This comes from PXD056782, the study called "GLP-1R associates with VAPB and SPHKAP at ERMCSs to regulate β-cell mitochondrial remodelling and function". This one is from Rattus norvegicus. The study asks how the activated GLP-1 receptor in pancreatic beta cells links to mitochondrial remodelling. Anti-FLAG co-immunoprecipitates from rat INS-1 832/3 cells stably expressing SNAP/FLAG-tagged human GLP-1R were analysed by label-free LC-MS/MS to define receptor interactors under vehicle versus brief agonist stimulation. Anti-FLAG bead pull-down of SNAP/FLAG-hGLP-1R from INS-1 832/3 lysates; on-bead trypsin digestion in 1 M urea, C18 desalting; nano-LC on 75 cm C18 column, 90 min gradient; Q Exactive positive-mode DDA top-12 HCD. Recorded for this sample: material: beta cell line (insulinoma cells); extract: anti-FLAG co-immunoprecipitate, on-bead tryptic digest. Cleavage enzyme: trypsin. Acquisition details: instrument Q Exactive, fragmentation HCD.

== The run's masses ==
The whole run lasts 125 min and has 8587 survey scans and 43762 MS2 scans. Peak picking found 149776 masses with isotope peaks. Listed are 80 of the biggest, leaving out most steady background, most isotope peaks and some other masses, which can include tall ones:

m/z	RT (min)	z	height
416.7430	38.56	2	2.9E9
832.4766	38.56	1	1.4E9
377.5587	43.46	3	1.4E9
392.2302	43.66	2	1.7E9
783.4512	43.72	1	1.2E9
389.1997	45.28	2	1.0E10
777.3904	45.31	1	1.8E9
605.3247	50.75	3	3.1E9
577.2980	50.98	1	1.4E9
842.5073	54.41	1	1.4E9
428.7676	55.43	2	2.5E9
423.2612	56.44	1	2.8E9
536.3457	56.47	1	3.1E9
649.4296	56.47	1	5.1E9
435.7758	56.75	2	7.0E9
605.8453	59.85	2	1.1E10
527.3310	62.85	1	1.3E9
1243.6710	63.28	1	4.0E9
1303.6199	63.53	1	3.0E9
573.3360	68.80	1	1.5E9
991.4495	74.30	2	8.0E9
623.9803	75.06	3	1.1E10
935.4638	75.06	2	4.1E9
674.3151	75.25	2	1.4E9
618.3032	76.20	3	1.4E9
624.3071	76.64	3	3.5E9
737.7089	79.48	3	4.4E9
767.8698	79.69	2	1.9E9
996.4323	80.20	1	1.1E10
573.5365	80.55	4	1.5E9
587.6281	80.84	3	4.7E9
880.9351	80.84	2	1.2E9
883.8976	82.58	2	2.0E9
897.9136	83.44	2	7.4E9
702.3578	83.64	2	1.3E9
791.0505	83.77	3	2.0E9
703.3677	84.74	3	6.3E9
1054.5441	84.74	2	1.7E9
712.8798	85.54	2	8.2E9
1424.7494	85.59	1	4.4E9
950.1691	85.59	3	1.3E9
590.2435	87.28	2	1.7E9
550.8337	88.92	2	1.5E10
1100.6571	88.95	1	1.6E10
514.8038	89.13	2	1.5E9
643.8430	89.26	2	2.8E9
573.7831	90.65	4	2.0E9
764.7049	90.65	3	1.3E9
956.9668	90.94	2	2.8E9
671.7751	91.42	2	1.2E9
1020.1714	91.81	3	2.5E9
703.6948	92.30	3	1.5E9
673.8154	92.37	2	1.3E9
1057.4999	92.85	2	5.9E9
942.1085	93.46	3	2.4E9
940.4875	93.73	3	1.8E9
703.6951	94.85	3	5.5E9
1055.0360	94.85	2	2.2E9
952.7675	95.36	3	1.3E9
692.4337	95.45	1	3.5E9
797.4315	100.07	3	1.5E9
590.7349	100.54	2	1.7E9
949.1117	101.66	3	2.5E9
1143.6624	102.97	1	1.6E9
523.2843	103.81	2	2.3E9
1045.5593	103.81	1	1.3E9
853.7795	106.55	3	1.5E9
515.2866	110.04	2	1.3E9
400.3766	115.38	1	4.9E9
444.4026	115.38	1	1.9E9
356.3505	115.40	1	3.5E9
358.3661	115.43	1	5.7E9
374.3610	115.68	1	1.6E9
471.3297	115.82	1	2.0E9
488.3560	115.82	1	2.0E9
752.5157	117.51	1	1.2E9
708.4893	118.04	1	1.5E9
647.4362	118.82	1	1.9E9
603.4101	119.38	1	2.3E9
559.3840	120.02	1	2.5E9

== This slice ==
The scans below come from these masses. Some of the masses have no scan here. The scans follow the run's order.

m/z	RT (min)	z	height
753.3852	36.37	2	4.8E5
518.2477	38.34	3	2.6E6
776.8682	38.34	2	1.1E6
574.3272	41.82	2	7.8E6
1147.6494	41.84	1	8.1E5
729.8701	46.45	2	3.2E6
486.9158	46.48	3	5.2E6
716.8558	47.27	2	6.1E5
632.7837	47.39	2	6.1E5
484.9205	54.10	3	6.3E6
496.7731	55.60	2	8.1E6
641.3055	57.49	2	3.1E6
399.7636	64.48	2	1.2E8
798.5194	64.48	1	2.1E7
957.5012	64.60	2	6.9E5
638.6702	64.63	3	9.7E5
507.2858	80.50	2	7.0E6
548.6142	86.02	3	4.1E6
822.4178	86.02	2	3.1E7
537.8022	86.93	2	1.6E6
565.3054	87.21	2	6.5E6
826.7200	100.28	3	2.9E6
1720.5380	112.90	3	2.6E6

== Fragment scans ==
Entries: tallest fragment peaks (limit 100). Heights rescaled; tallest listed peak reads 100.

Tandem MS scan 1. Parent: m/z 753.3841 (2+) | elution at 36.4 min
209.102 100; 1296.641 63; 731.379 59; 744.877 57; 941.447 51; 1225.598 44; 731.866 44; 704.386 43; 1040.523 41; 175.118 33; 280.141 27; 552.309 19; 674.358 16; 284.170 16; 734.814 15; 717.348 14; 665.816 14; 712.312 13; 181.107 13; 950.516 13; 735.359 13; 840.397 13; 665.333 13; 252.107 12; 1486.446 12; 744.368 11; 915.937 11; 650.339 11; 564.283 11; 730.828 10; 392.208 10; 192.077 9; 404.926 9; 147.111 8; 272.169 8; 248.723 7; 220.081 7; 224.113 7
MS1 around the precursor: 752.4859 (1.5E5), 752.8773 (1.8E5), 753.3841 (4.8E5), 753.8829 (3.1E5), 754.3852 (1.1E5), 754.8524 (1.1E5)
Top candidate: AHAGQVTCVAASPHR as its M+1 isotope (strong)
Marked peaks: 175.118 [y1+], 840.397 [y8+], 941.447 [y9+], 1040.523 [y10+], 1225.598 [y12+], 1296.641 [y13+], 717.348 [y14++], 209.102 [b2+], 280.141 [b3+], 564.283 [b6+], 665.333 [b7+], 665.816 [b14++], 392.208 [y3-NH3+], 181.107 [a2+], 744.368 [precursor-NH3++]

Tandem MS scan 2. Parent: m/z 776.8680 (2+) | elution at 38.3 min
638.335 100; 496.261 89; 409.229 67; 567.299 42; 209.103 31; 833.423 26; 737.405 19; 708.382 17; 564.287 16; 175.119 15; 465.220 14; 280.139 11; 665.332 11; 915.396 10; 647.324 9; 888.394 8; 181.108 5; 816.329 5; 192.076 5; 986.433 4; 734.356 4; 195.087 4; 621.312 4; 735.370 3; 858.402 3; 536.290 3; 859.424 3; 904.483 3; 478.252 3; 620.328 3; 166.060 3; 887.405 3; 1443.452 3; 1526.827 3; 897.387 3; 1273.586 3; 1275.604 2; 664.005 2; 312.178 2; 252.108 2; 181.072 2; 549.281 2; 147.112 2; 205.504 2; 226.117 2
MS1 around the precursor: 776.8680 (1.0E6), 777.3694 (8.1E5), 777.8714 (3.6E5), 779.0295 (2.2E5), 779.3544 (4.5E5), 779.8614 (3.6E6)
Top candidate: AHAGQVTC[Trioxidation]VAASPHR (strong)
Marked peaks: 175.119 [y1+], 312.178 [y2+], 409.229 [y3+], 496.261 [y4+], 567.299 [y5+], 638.335 [y6+], 737.405 [y7+], 888.394 [y8+], 1273.586 [y12+], 209.103 [b2+], 280.139 [b3+], 465.220 [b5+], 564.287 [b6+], 665.332 [b7+], 816.329 [b8+], 915.396 [b9+], 986.433 [b10+], 478.252 [y4-H2O+], 620.328 [y6-H2O+], 621.312 [y6-NH3+], 647.324 [b7-H2O+], 897.387 [b9-H2O+], 181.108 [a2+], 536.290 [a6+], 887.405 [a9+]

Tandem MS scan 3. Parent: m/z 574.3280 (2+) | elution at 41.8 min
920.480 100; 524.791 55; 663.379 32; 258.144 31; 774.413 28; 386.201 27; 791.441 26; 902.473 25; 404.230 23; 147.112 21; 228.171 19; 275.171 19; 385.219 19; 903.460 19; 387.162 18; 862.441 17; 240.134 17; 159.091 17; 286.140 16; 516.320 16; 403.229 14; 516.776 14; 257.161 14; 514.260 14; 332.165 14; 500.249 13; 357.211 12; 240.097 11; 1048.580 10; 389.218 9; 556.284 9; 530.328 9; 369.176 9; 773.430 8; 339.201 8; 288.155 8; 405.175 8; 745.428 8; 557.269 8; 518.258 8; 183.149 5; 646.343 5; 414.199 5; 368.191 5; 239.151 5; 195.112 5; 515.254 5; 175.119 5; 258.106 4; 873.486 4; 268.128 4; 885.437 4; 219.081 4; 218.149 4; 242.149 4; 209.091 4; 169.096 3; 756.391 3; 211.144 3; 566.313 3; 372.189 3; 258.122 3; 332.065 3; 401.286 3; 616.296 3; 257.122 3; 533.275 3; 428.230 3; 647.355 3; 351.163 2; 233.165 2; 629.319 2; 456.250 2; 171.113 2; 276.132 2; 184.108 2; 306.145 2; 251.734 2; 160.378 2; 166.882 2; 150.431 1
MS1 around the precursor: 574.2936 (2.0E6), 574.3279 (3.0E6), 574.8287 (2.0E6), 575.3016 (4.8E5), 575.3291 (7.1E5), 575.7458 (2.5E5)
Top candidate: VKEQFLQQK (very strong)
Marked peaks: 147.112 [y1+], 275.171 [y2+], 403.229 [y3+], 516.320 [y4+], 663.379 [y5+], 791.441 [y6+], 920.480 [y7+], 1048.580 [y8+], 524.791 [y8++], 228.171 [b2+], 357.211 [b3+], 745.428 [b6+], 873.486 [b7+], 257.161 [y2-H2O+], 258.144 [y2-NH3+], 385.219 [y3-H2O+], 386.201 [y3-NH3+], 774.413 [y6-NH3+], 902.473 [y7-H2O+], 903.460 [y7-NH3+], 211.144 [b2-NH3+], 339.201 [b3-H2O+], 240.097 [int. EQ-H2O], 242.149 [int. LQ], 257.122 [int. QQ], 258.106 [int. EQ], 276.132 [int. QF], 389.218 [int. QFL], 405.175 [int. EQF], 518.258 [int. EQFL]

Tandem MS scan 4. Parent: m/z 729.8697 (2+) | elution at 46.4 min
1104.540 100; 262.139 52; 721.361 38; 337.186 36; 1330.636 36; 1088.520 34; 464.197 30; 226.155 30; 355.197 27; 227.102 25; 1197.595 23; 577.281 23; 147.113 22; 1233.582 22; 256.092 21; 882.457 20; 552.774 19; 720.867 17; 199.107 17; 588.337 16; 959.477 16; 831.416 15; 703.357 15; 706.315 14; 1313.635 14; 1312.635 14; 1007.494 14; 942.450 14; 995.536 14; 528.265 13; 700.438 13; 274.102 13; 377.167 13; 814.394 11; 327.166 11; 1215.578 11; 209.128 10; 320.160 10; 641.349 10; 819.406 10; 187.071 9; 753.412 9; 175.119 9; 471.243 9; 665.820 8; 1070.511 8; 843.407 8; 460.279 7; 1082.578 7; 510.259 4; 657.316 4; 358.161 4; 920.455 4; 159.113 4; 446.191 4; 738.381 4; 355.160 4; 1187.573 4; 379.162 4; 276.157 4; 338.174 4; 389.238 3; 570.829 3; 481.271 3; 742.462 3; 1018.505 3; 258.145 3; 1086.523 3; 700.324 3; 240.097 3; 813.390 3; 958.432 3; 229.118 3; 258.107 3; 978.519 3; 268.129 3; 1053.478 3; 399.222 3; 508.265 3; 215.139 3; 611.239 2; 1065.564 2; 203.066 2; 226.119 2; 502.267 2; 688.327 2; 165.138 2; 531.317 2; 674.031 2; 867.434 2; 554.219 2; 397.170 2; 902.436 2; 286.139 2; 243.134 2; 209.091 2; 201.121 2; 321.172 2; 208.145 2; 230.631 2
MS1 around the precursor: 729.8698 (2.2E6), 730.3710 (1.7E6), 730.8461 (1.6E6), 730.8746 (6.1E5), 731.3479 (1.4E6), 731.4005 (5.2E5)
Top candidate: KPEPSTLEISDDK (very strong)
Marked peaks: 147.113 [y1+], 262.139 [y2+], 377.167 [y3+], 464.197 [y4+], 577.281 [y5+], 819.406 [y7+], 920.455 [y8+], 1007.494 [y9+], 1104.540 [y10+], 552.774 [y10++], 1233.582 [y11+], 1330.636 [y12+], 665.820 [y12++], 226.155 [b2+], 355.197 [b3+], 753.412 [b7+], 882.457 [b8+], 995.536 [b9+], 1082.578 [b10+], 1197.595 [b11+], 1312.635 [b12+], 446.191 [y4-H2O+], 902.436 [y8-H2O+], 1086.523 [y10-H2O+], 1215.578 [y11-H2O+], 208.145 [b2-H2O+], 209.128 [b2-NH3+], 337.186 [b3-H2O+], 338.174 [b3-NH3+], 978.519 [b9-NH3+], 720.867 [precursor-H2O++], 721.361 [precursor-NH3++], 199.107 [int. PE-CO], 203.066 [int. SD], 209.091 [int. PE-H2O], 215.139 [int. TL], 227.102 [int. PE], 243.134 [int. LE], 268.129 [int. PST-H2O], 286.139 [int. PST], 399.222 [int. PSTL], 528.265 [int. PSTLE], 641.349 [int. PSTLEI], 1313.635 [b12+ isotope]

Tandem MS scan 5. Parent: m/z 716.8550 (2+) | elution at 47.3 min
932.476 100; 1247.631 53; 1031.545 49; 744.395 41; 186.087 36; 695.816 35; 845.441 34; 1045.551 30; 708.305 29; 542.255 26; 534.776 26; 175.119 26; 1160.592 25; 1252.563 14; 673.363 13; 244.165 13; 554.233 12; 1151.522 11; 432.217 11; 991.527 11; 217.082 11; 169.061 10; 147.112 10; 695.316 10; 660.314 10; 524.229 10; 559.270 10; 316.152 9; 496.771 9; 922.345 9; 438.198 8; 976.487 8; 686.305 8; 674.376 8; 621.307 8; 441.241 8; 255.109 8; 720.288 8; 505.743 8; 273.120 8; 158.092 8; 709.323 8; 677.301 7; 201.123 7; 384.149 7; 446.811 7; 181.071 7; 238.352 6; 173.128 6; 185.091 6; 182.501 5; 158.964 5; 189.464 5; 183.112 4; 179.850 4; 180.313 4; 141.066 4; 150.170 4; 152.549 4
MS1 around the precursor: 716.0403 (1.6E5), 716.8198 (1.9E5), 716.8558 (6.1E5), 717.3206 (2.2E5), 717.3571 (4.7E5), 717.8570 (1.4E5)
Top candidate: GQSEVSTAQLQER (very strong)
Marked peaks: 175.119 [y1+], 432.217 [y3+], 673.363 [y5+], 744.395 [y6+], 845.441 [y7+], 932.476 [y8+], 1031.545 [y9+], 1160.592 [y10+], 1247.631 [y11+], 186.087 [b2+], 273.120 [b3+], 169.061 [b2-NH3+], 255.109 [b3-H2O+], 384.149 [b4-H2O+], 158.092 [a2+], 217.082 [int. SE], 316.152 [int. SEV]

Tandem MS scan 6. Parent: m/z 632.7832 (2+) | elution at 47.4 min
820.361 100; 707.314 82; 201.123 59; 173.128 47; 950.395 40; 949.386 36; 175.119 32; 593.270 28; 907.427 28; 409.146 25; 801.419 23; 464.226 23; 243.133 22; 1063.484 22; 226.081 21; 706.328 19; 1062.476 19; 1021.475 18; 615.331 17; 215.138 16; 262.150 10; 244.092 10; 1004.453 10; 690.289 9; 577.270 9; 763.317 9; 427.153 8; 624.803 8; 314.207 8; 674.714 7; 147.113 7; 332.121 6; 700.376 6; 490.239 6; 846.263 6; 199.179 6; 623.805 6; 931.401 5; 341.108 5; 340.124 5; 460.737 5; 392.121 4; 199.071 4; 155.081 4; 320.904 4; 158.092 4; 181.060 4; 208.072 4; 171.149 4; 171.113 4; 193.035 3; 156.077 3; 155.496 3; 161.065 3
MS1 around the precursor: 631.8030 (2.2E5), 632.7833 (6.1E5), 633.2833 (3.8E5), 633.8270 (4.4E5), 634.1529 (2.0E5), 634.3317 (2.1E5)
Top candidate: ENNSLNECVSR (very strong)
Marked peaks: 175.119 [y1+], 262.150 [y2+], 464.226 [y4+], 593.270 [y5+], 707.314 [y6+], 907.427 [y8+], 1021.475 [y9+], 244.092 [b2+], 158.092 [y1-NH3+], 690.289 [y6-NH3+], 1004.453 [y9-NH3+], 226.081 [b2-H2O+], 340.124 [b3-H2O+], 341.108 [b3-NH3+], 427.153 [b4-H2O+]
Further peaks fit a co-eluting peptide: SLLEGEGSSGGGGR (2+), giving 201.123 [b2+], 314.207 [b3+], 490.239 [y6+], 577.270 [y7+], 1062.476 [y12+]

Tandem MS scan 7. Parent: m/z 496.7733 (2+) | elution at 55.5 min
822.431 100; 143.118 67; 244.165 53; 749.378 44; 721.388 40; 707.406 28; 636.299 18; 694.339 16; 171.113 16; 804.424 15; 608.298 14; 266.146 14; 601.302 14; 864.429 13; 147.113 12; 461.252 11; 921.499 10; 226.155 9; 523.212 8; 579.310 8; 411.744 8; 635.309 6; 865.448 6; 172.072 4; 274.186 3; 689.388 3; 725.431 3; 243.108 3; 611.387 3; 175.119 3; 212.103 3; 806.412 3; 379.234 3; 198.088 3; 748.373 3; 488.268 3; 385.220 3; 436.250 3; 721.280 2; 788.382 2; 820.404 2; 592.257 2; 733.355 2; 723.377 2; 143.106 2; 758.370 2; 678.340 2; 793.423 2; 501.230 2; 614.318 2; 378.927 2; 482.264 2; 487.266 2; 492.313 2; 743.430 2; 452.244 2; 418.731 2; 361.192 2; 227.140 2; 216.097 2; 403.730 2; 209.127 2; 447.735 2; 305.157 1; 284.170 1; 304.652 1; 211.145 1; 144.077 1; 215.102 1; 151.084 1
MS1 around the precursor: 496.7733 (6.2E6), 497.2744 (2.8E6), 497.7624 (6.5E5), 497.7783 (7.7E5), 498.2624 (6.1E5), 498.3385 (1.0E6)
Top candidate: unassigned

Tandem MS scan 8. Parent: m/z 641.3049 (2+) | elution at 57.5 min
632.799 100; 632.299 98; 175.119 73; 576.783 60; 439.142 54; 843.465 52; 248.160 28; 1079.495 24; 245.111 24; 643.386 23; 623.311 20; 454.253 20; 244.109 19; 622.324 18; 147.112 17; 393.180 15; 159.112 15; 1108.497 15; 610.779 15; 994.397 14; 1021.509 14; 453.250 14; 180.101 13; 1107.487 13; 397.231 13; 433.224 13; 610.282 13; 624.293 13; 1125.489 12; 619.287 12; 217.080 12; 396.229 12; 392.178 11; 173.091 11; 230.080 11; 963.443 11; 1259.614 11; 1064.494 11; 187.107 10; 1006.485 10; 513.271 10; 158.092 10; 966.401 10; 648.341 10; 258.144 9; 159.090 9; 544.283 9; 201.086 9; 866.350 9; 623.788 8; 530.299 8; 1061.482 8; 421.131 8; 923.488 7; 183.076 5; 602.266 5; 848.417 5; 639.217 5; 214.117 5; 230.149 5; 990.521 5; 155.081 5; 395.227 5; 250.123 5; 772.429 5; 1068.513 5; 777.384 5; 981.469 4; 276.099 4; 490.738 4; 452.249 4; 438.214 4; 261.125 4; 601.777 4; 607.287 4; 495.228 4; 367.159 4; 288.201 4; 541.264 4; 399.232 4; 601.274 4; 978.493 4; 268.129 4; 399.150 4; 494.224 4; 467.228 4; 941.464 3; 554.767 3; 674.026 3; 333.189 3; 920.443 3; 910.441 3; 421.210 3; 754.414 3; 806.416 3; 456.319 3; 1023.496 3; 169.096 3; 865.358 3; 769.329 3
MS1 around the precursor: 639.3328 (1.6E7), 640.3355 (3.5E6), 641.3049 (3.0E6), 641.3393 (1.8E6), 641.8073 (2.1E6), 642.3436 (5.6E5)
Top candidate: EATDAELNQLR, carrying a sodium ion in place of a proton (+21.982 Da) at an undetermined site (strong)
Marked peaks: 175.119 [y1+], 288.201 [y2+], 530.299 [y4+], 643.386 [y5+], 772.429 [y6+], 843.465 [y7+], 490.738 [y8++], 541.264 [y9++], 576.783 [y10++], 201.086 [b2+], 439.142 [b4+], 639.217 [b6+], 866.350 [b8+], 994.397 [b9+], 1107.487 [b10+], 158.092 [y1-NH3+], 399.232 [y3-NH3+], 513.271 [y4-NH3+], 754.414 [y6-H2O+], 963.443 [y8-NH3+], 1064.494 [y9-NH3+], 183.076 [b2-H2O+], 421.131 [b4-H2O+], 173.091 [a2+], 1079.495 [a10+], 632.299 [precursor-H2O++], 632.799 [precursor-NH3++], 1108.497 [b10+ isotope]

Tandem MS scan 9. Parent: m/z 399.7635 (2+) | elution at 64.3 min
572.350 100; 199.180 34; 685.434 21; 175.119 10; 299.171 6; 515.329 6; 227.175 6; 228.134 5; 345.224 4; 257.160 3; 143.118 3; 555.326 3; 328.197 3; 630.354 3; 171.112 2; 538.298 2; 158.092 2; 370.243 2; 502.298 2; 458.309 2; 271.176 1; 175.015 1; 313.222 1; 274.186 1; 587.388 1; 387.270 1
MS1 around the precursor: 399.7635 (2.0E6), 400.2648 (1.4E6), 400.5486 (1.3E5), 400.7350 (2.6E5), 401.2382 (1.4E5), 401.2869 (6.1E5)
Top candidate: LLGGLAVR (strong)
Marked peaks: 175.119 [y1+], 274.186 [y2+], 345.224 [y3+], 458.309 [y4+], 515.329 [y5+], 572.350 [y6+], 685.434 [y7+], 227.175 [b2+], 158.092 [y1-NH3+], 257.160 [y2-NH3+], 328.197 [y3-NH3+], 555.326 [y6-NH3+], 199.180 [a2+], 143.118 [int. LG-CO], 171.112 [int. LG], 228.134 [int. LGG], 299.171 [int. GGLA]

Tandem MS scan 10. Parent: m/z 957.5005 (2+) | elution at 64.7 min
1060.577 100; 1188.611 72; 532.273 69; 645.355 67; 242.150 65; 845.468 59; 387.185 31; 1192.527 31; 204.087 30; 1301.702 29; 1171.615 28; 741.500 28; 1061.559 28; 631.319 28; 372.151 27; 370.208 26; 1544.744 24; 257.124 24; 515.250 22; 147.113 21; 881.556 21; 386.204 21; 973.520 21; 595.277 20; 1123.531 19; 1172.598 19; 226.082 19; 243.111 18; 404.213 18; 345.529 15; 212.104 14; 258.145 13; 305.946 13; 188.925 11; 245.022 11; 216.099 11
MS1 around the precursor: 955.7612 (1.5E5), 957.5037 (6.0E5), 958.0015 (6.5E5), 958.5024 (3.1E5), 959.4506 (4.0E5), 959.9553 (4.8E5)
Top candidate: LQQNELQSQSLLQQEK (very strong)
Marked peaks: 147.113 [y1+], 404.213 [y3+], 532.273 [y4+], 645.355 [y5+], 845.468 [y7+], 973.520 [y8+], 1060.577 [y9+], 1188.611 [y10+], 1301.702 [y11+], 242.150 [b2+], 370.208 [b3+], 258.145 [y2-H2O+], 386.204 [y3-H2O+], 387.185 [y3-NH3+], 515.250 [y4-NH3+], 1171.615 [y10-NH3+], 595.277 [b5-H2O+], 216.099 [int. QS], 257.124 [int. QQ], 372.151 [int. QNE]

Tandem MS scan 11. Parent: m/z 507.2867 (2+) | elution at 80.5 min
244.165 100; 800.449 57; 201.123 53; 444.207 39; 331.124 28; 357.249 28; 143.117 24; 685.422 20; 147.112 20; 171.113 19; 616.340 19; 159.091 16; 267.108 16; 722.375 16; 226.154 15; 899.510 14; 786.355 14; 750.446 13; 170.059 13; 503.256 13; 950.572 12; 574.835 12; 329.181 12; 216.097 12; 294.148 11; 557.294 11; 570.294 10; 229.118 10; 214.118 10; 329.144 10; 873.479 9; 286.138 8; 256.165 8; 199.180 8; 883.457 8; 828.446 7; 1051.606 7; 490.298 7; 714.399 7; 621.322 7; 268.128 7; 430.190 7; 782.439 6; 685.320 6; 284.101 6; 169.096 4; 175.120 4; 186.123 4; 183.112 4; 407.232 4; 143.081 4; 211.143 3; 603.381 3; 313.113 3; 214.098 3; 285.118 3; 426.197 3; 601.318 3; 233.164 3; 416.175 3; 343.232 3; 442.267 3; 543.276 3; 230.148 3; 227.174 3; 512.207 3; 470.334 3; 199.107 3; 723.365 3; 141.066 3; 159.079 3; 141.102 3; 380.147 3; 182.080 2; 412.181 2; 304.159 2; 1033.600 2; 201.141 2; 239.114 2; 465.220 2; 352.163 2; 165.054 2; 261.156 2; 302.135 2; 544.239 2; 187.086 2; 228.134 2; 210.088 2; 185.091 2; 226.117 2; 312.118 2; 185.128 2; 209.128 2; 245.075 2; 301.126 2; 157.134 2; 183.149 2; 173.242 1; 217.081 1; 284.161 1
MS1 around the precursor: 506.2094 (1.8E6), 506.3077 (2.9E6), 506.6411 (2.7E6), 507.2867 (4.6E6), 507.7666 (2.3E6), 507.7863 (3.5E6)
Top candidate: [Carbamyl]-AVDSQILPK (moderate)
Marked peaks: 147.112 [y1+], 244.165 [y2+], 357.249 [y3+], 470.334 [y4+], 685.422 [y6+], 800.449 [y7+], 899.510 [y8+], 214.118 [b2+], 329.144 [b3+], 416.175 [b4+], 544.239 [b5+], 226.154 [y2-H2O+], 782.439 [y7-H2O+], 186.123 [a2+], 302.135 [int. VDS], 313.113 [int. DSQ-H2O], 329.181 [int. SQI], 331.124 [int. DSQ], 430.190 [int. VDSQ], 442.267 [int. SQIL], 444.207 [int. DSQI]

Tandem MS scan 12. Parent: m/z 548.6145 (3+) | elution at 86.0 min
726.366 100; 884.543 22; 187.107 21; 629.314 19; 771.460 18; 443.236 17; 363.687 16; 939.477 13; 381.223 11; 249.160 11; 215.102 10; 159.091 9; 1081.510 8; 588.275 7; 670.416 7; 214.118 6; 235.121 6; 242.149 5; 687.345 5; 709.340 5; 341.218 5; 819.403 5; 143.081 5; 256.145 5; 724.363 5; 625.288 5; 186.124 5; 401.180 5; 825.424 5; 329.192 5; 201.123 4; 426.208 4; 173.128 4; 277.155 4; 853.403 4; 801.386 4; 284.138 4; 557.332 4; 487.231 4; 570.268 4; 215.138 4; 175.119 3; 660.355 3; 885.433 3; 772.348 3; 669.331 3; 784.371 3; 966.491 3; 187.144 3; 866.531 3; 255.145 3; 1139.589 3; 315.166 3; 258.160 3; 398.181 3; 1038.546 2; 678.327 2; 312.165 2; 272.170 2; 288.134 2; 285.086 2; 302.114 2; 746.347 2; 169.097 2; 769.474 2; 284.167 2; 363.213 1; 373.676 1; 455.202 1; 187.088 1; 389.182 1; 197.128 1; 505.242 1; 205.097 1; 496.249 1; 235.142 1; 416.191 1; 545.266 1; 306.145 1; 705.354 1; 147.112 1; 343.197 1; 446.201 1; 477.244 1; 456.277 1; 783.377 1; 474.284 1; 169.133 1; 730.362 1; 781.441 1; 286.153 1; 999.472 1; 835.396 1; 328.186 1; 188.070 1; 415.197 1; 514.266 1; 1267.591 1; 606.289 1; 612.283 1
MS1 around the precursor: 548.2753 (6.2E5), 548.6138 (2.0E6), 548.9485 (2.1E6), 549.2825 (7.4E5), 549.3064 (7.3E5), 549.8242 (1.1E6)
Top candidate: AAGTGFTVNVPWNGPR (very strong)
Marked peaks: 175.119 [y1+], 272.170 [y2+], 329.192 [y3+], 443.236 [y4+], 629.314 [y5+], 726.366 [y6+], 363.687 [y6++], 939.477 [y8+], 1038.546 [y9+], 1139.589 [y10+], 143.081 [b2+], 505.242 [b6+], 606.289 [b7+], 705.354 [b8+], 819.403 [b9+], 255.145 [y2-NH3+], 312.165 [y3-NH3+], 426.208 [y4-NH3+], 612.283 [y5-NH3+], 709.340 [y6-NH3+], 487.231 [b6-H2O+], 588.275 [b7-H2O+], 687.345 [b8-H2O+], 801.386 [b9-H2O+], 477.244 [a6+], 169.133 [int. VP-CO], 173.128 [int. TV-CO], 186.124 [int. VN-CO], 197.128 [int. VP], 201.123 [int. TV], 205.097 [int. GF], 214.118 [int. VN], 256.145 [int. PW-CO], 284.138 [int. PW], 288.134 [int. TGF-H2O], 306.145 [int. TGF], 315.166 [int. TVN], 398.181 [int. PWN], 455.202 [int. PWNG], 159.091 [Imm-W]

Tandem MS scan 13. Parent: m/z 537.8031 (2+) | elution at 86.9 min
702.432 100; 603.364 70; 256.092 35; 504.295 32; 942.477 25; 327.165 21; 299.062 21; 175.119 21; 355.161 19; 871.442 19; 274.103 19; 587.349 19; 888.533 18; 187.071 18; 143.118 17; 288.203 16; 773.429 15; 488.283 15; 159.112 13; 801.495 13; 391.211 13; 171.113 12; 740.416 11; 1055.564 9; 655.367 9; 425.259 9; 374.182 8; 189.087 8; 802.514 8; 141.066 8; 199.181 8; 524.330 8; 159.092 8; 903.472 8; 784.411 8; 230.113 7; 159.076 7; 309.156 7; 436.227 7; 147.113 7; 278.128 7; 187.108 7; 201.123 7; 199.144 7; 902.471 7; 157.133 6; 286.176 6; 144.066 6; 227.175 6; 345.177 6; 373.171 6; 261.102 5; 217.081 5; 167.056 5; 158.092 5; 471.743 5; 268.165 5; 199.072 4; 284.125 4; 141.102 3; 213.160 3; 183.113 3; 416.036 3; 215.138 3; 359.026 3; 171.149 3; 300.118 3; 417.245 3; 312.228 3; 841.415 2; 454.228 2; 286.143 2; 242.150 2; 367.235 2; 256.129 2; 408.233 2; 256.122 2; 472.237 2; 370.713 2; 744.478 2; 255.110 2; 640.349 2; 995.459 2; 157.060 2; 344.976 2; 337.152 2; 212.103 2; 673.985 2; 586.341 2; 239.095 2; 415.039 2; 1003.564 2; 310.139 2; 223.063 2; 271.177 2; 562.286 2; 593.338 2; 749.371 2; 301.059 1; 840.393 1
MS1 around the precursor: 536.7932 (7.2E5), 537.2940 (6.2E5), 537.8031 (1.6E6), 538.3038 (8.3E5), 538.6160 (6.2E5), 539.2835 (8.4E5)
Top candidate: ADSVVVLLCR (very strong)
Marked peaks: 175.119 [y1+], 278.128 [y2+], 391.211 [y3+], 504.295 [y4+], 603.364 [y5+], 702.432 [y6+], 801.495 [y7+], 888.533 [y8+], 1003.564 [y9+], 187.071 [b2+], 274.103 [b3+], 373.171 [b4+], 472.237 [b5+], 158.092 [y1-NH3+], 261.102 [y2-NH3+], 374.182 [y3-NH3+], 586.341 [y5-NH3+], 256.092 [b3-H2O+], 355.161 [b4-H2O+], 454.228 [b5-H2O+], 159.076 [a2+], 345.177 [a4+], 159.112 [int. SV-CO], 171.149 [int. VV-CO], 187.108 [int. SV], 199.144 [int. VV], 199.181 [int. LL-CO], 213.160 [int. VL], 227.175 [int. LL], 268.165 [int. SVV-H2O], 286.176 [int. SVV], 312.228 [int. VVL]
Further peaks fit a co-eluting peptide: GLEWVAEIR (2+), giving 171.113 [b2+], 288.203 [y2+], 417.245 [y3+], 488.283 [y4+], 587.349 [y5+], 773.429 [y6+], 902.471 [y7+]

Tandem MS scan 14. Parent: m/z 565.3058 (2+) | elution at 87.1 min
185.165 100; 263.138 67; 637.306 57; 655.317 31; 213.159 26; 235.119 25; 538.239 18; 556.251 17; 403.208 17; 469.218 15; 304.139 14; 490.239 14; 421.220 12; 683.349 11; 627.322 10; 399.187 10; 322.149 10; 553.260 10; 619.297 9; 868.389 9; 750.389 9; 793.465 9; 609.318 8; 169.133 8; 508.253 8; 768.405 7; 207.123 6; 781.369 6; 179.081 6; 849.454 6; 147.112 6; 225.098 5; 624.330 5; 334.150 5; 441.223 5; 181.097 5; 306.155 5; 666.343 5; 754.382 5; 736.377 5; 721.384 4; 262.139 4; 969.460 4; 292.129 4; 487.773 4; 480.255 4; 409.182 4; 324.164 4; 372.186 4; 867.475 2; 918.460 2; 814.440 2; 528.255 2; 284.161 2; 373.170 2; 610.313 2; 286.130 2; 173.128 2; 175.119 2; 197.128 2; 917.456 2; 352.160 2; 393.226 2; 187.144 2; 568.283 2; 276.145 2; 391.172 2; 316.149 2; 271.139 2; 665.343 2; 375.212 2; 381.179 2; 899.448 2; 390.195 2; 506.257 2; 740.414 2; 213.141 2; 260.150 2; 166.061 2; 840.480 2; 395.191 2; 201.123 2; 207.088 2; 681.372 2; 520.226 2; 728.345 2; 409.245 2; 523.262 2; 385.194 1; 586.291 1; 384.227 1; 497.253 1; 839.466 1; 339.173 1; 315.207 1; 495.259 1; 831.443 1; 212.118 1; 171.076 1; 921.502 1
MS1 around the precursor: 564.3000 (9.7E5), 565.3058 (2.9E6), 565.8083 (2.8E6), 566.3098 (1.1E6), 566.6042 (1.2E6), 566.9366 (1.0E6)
Top candidate: LVFSPHSVPF (very strong)
Marked peaks: 263.138 [y2+], 586.291 [y5+], 683.349 [y6+], 917.456 [y8+], 213.159 [b2+], 681.372 [b6+], 768.405 [b7+], 867.475 [b8+], 568.283 [y5-H2O+], 665.343 [y6-H2O+], 899.448 [y8-H2O+], 750.389 [b7-H2O+], 849.454 [b8-H2O+], 185.165 [a2+], 284.161 [int. SVP], 304.139 [int. SPH-H2O], 306.155 [int. HSV-H2O], 322.149 [int. SPH], 324.164 [int. HSV], 409.182 [int. SPHS], 421.220 [int. PHSV], 469.218 [int. FSPH], 918.460 [y8+ isotope]

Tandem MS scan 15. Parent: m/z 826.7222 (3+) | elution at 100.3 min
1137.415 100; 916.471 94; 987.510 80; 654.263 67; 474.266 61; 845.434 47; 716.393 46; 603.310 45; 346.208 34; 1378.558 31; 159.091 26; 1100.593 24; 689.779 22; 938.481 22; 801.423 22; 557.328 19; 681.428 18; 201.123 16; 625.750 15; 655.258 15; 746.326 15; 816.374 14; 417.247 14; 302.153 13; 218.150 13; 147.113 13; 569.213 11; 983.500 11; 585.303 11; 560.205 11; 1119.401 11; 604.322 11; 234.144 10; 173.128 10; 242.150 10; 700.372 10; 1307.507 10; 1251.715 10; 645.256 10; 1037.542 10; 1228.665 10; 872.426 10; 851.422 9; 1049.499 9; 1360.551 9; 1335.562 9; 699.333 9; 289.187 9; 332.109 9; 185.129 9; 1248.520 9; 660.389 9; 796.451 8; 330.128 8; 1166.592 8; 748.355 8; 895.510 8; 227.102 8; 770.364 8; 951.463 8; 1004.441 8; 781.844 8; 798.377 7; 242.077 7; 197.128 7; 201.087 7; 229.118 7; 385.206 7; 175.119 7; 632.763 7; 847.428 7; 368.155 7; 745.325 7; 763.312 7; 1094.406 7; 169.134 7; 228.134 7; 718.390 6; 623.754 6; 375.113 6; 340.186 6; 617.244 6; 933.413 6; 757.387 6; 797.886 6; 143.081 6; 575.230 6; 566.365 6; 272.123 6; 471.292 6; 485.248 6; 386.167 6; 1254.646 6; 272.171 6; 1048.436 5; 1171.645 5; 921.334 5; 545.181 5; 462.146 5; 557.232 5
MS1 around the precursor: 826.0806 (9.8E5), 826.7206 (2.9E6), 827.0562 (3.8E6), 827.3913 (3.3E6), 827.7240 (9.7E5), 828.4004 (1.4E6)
Top candidate: [Carbamyl]-SEDSTKDDTDLGALAAEIEGAGAAK (moderate)
Marked peaks: 147.113 [y1+], 218.150 [y2+], 289.187 [y3+], 346.208 [y4+], 417.247 [y5+], 474.266 [y6+], 603.310 [y7+], 716.393 [y8+], 845.434 [y9+], 916.471 [y10+], 987.510 [y11+], 1100.593 [y12+], 375.113 [b3+], 462.146 [b4+], 921.334 [b8+], 1137.415 [b10+], 569.213 [b10++], 625.750 [b11++], 654.263 [b12++], 1378.558 [b13+], 689.779 [b13++], 746.326 [b14++], 781.844 [b15++], 201.123 [y2-NH3+], 585.303 [y7-H2O+], 485.248 [y11-H2O++], 242.077 [b2-H2O+], 545.181 [b5-H2O+], 1119.401 [b10-H2O+], 560.205 [b10-H2O++], 617.244 [b11-NH3++], 645.256 [b12-H2O++], 1360.551 [b13-H2O+], 143.081 [int. AA], 185.129 [int. AL], 201.087 [int. AE], 229.118 [int. DL], 242.150 [int. LGA], 272.123 [int. AAE], 332.109 [int. EDS], 385.206 [int. LAAE]

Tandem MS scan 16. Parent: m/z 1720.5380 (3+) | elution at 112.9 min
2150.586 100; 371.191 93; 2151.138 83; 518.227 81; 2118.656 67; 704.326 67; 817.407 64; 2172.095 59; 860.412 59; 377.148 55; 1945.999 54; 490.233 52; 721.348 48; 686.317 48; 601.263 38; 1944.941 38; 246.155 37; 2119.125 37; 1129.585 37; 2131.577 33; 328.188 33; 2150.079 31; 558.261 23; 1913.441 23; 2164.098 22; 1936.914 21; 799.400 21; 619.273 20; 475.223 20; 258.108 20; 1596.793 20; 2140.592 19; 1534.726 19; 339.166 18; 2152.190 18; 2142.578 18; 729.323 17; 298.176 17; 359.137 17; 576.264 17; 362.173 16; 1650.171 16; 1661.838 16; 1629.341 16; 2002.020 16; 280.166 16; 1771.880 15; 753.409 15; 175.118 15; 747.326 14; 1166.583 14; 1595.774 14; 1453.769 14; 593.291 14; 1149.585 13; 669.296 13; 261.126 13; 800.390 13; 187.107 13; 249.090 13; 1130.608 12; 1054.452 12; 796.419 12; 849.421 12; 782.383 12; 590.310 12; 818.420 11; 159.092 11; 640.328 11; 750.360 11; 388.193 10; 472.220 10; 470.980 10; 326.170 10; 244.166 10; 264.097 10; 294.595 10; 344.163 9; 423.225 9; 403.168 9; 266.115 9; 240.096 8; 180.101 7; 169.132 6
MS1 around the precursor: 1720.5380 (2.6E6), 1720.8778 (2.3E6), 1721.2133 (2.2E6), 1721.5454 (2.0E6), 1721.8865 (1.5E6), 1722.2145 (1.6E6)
Top candidate: no reliable match

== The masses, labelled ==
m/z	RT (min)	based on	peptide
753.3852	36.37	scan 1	AHAGQVTCVAASPHR as its M+1 isotope
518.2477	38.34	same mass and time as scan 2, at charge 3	AHAGQVTC[Trioxidation]VAASPHR
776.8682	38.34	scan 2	AHAGQVTC[Trioxidation]VAASPHR
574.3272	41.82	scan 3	VKEQFLQQK
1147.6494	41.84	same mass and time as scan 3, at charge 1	VKEQFLQQK
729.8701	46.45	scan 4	KPEPSTLEISDDK
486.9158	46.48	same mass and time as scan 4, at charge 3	KPEPSTLEISDDK
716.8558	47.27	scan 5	GQSEVSTAQLQER
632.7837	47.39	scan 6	ENNSLNECVSR
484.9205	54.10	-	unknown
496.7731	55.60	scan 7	unknown
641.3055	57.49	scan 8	EATDAELNQLR + a sodium ion in place of a proton (+21.982 Da) (site open)
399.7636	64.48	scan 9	LLGGLAVR
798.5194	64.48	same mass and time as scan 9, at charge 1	LLGGLAVR
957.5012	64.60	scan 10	LQQNELQSQSLLQQEK
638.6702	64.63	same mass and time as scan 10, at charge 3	LQQNELQSQSLLQQEK
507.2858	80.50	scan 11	[Carbamyl]-AVDSQILPK (uncertain)
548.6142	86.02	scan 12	AAGTGFTVNVPWNGPR
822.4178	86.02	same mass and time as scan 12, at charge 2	AAGTGFTVNVPWNGPR
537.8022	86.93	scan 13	ADSVVVLLCR
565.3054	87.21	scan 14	LVFSPHSVPF
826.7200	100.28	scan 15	[Carbamyl]-SEDSTKDDTDLGALAAEIEGAGAAK (uncertain)
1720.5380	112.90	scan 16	unknown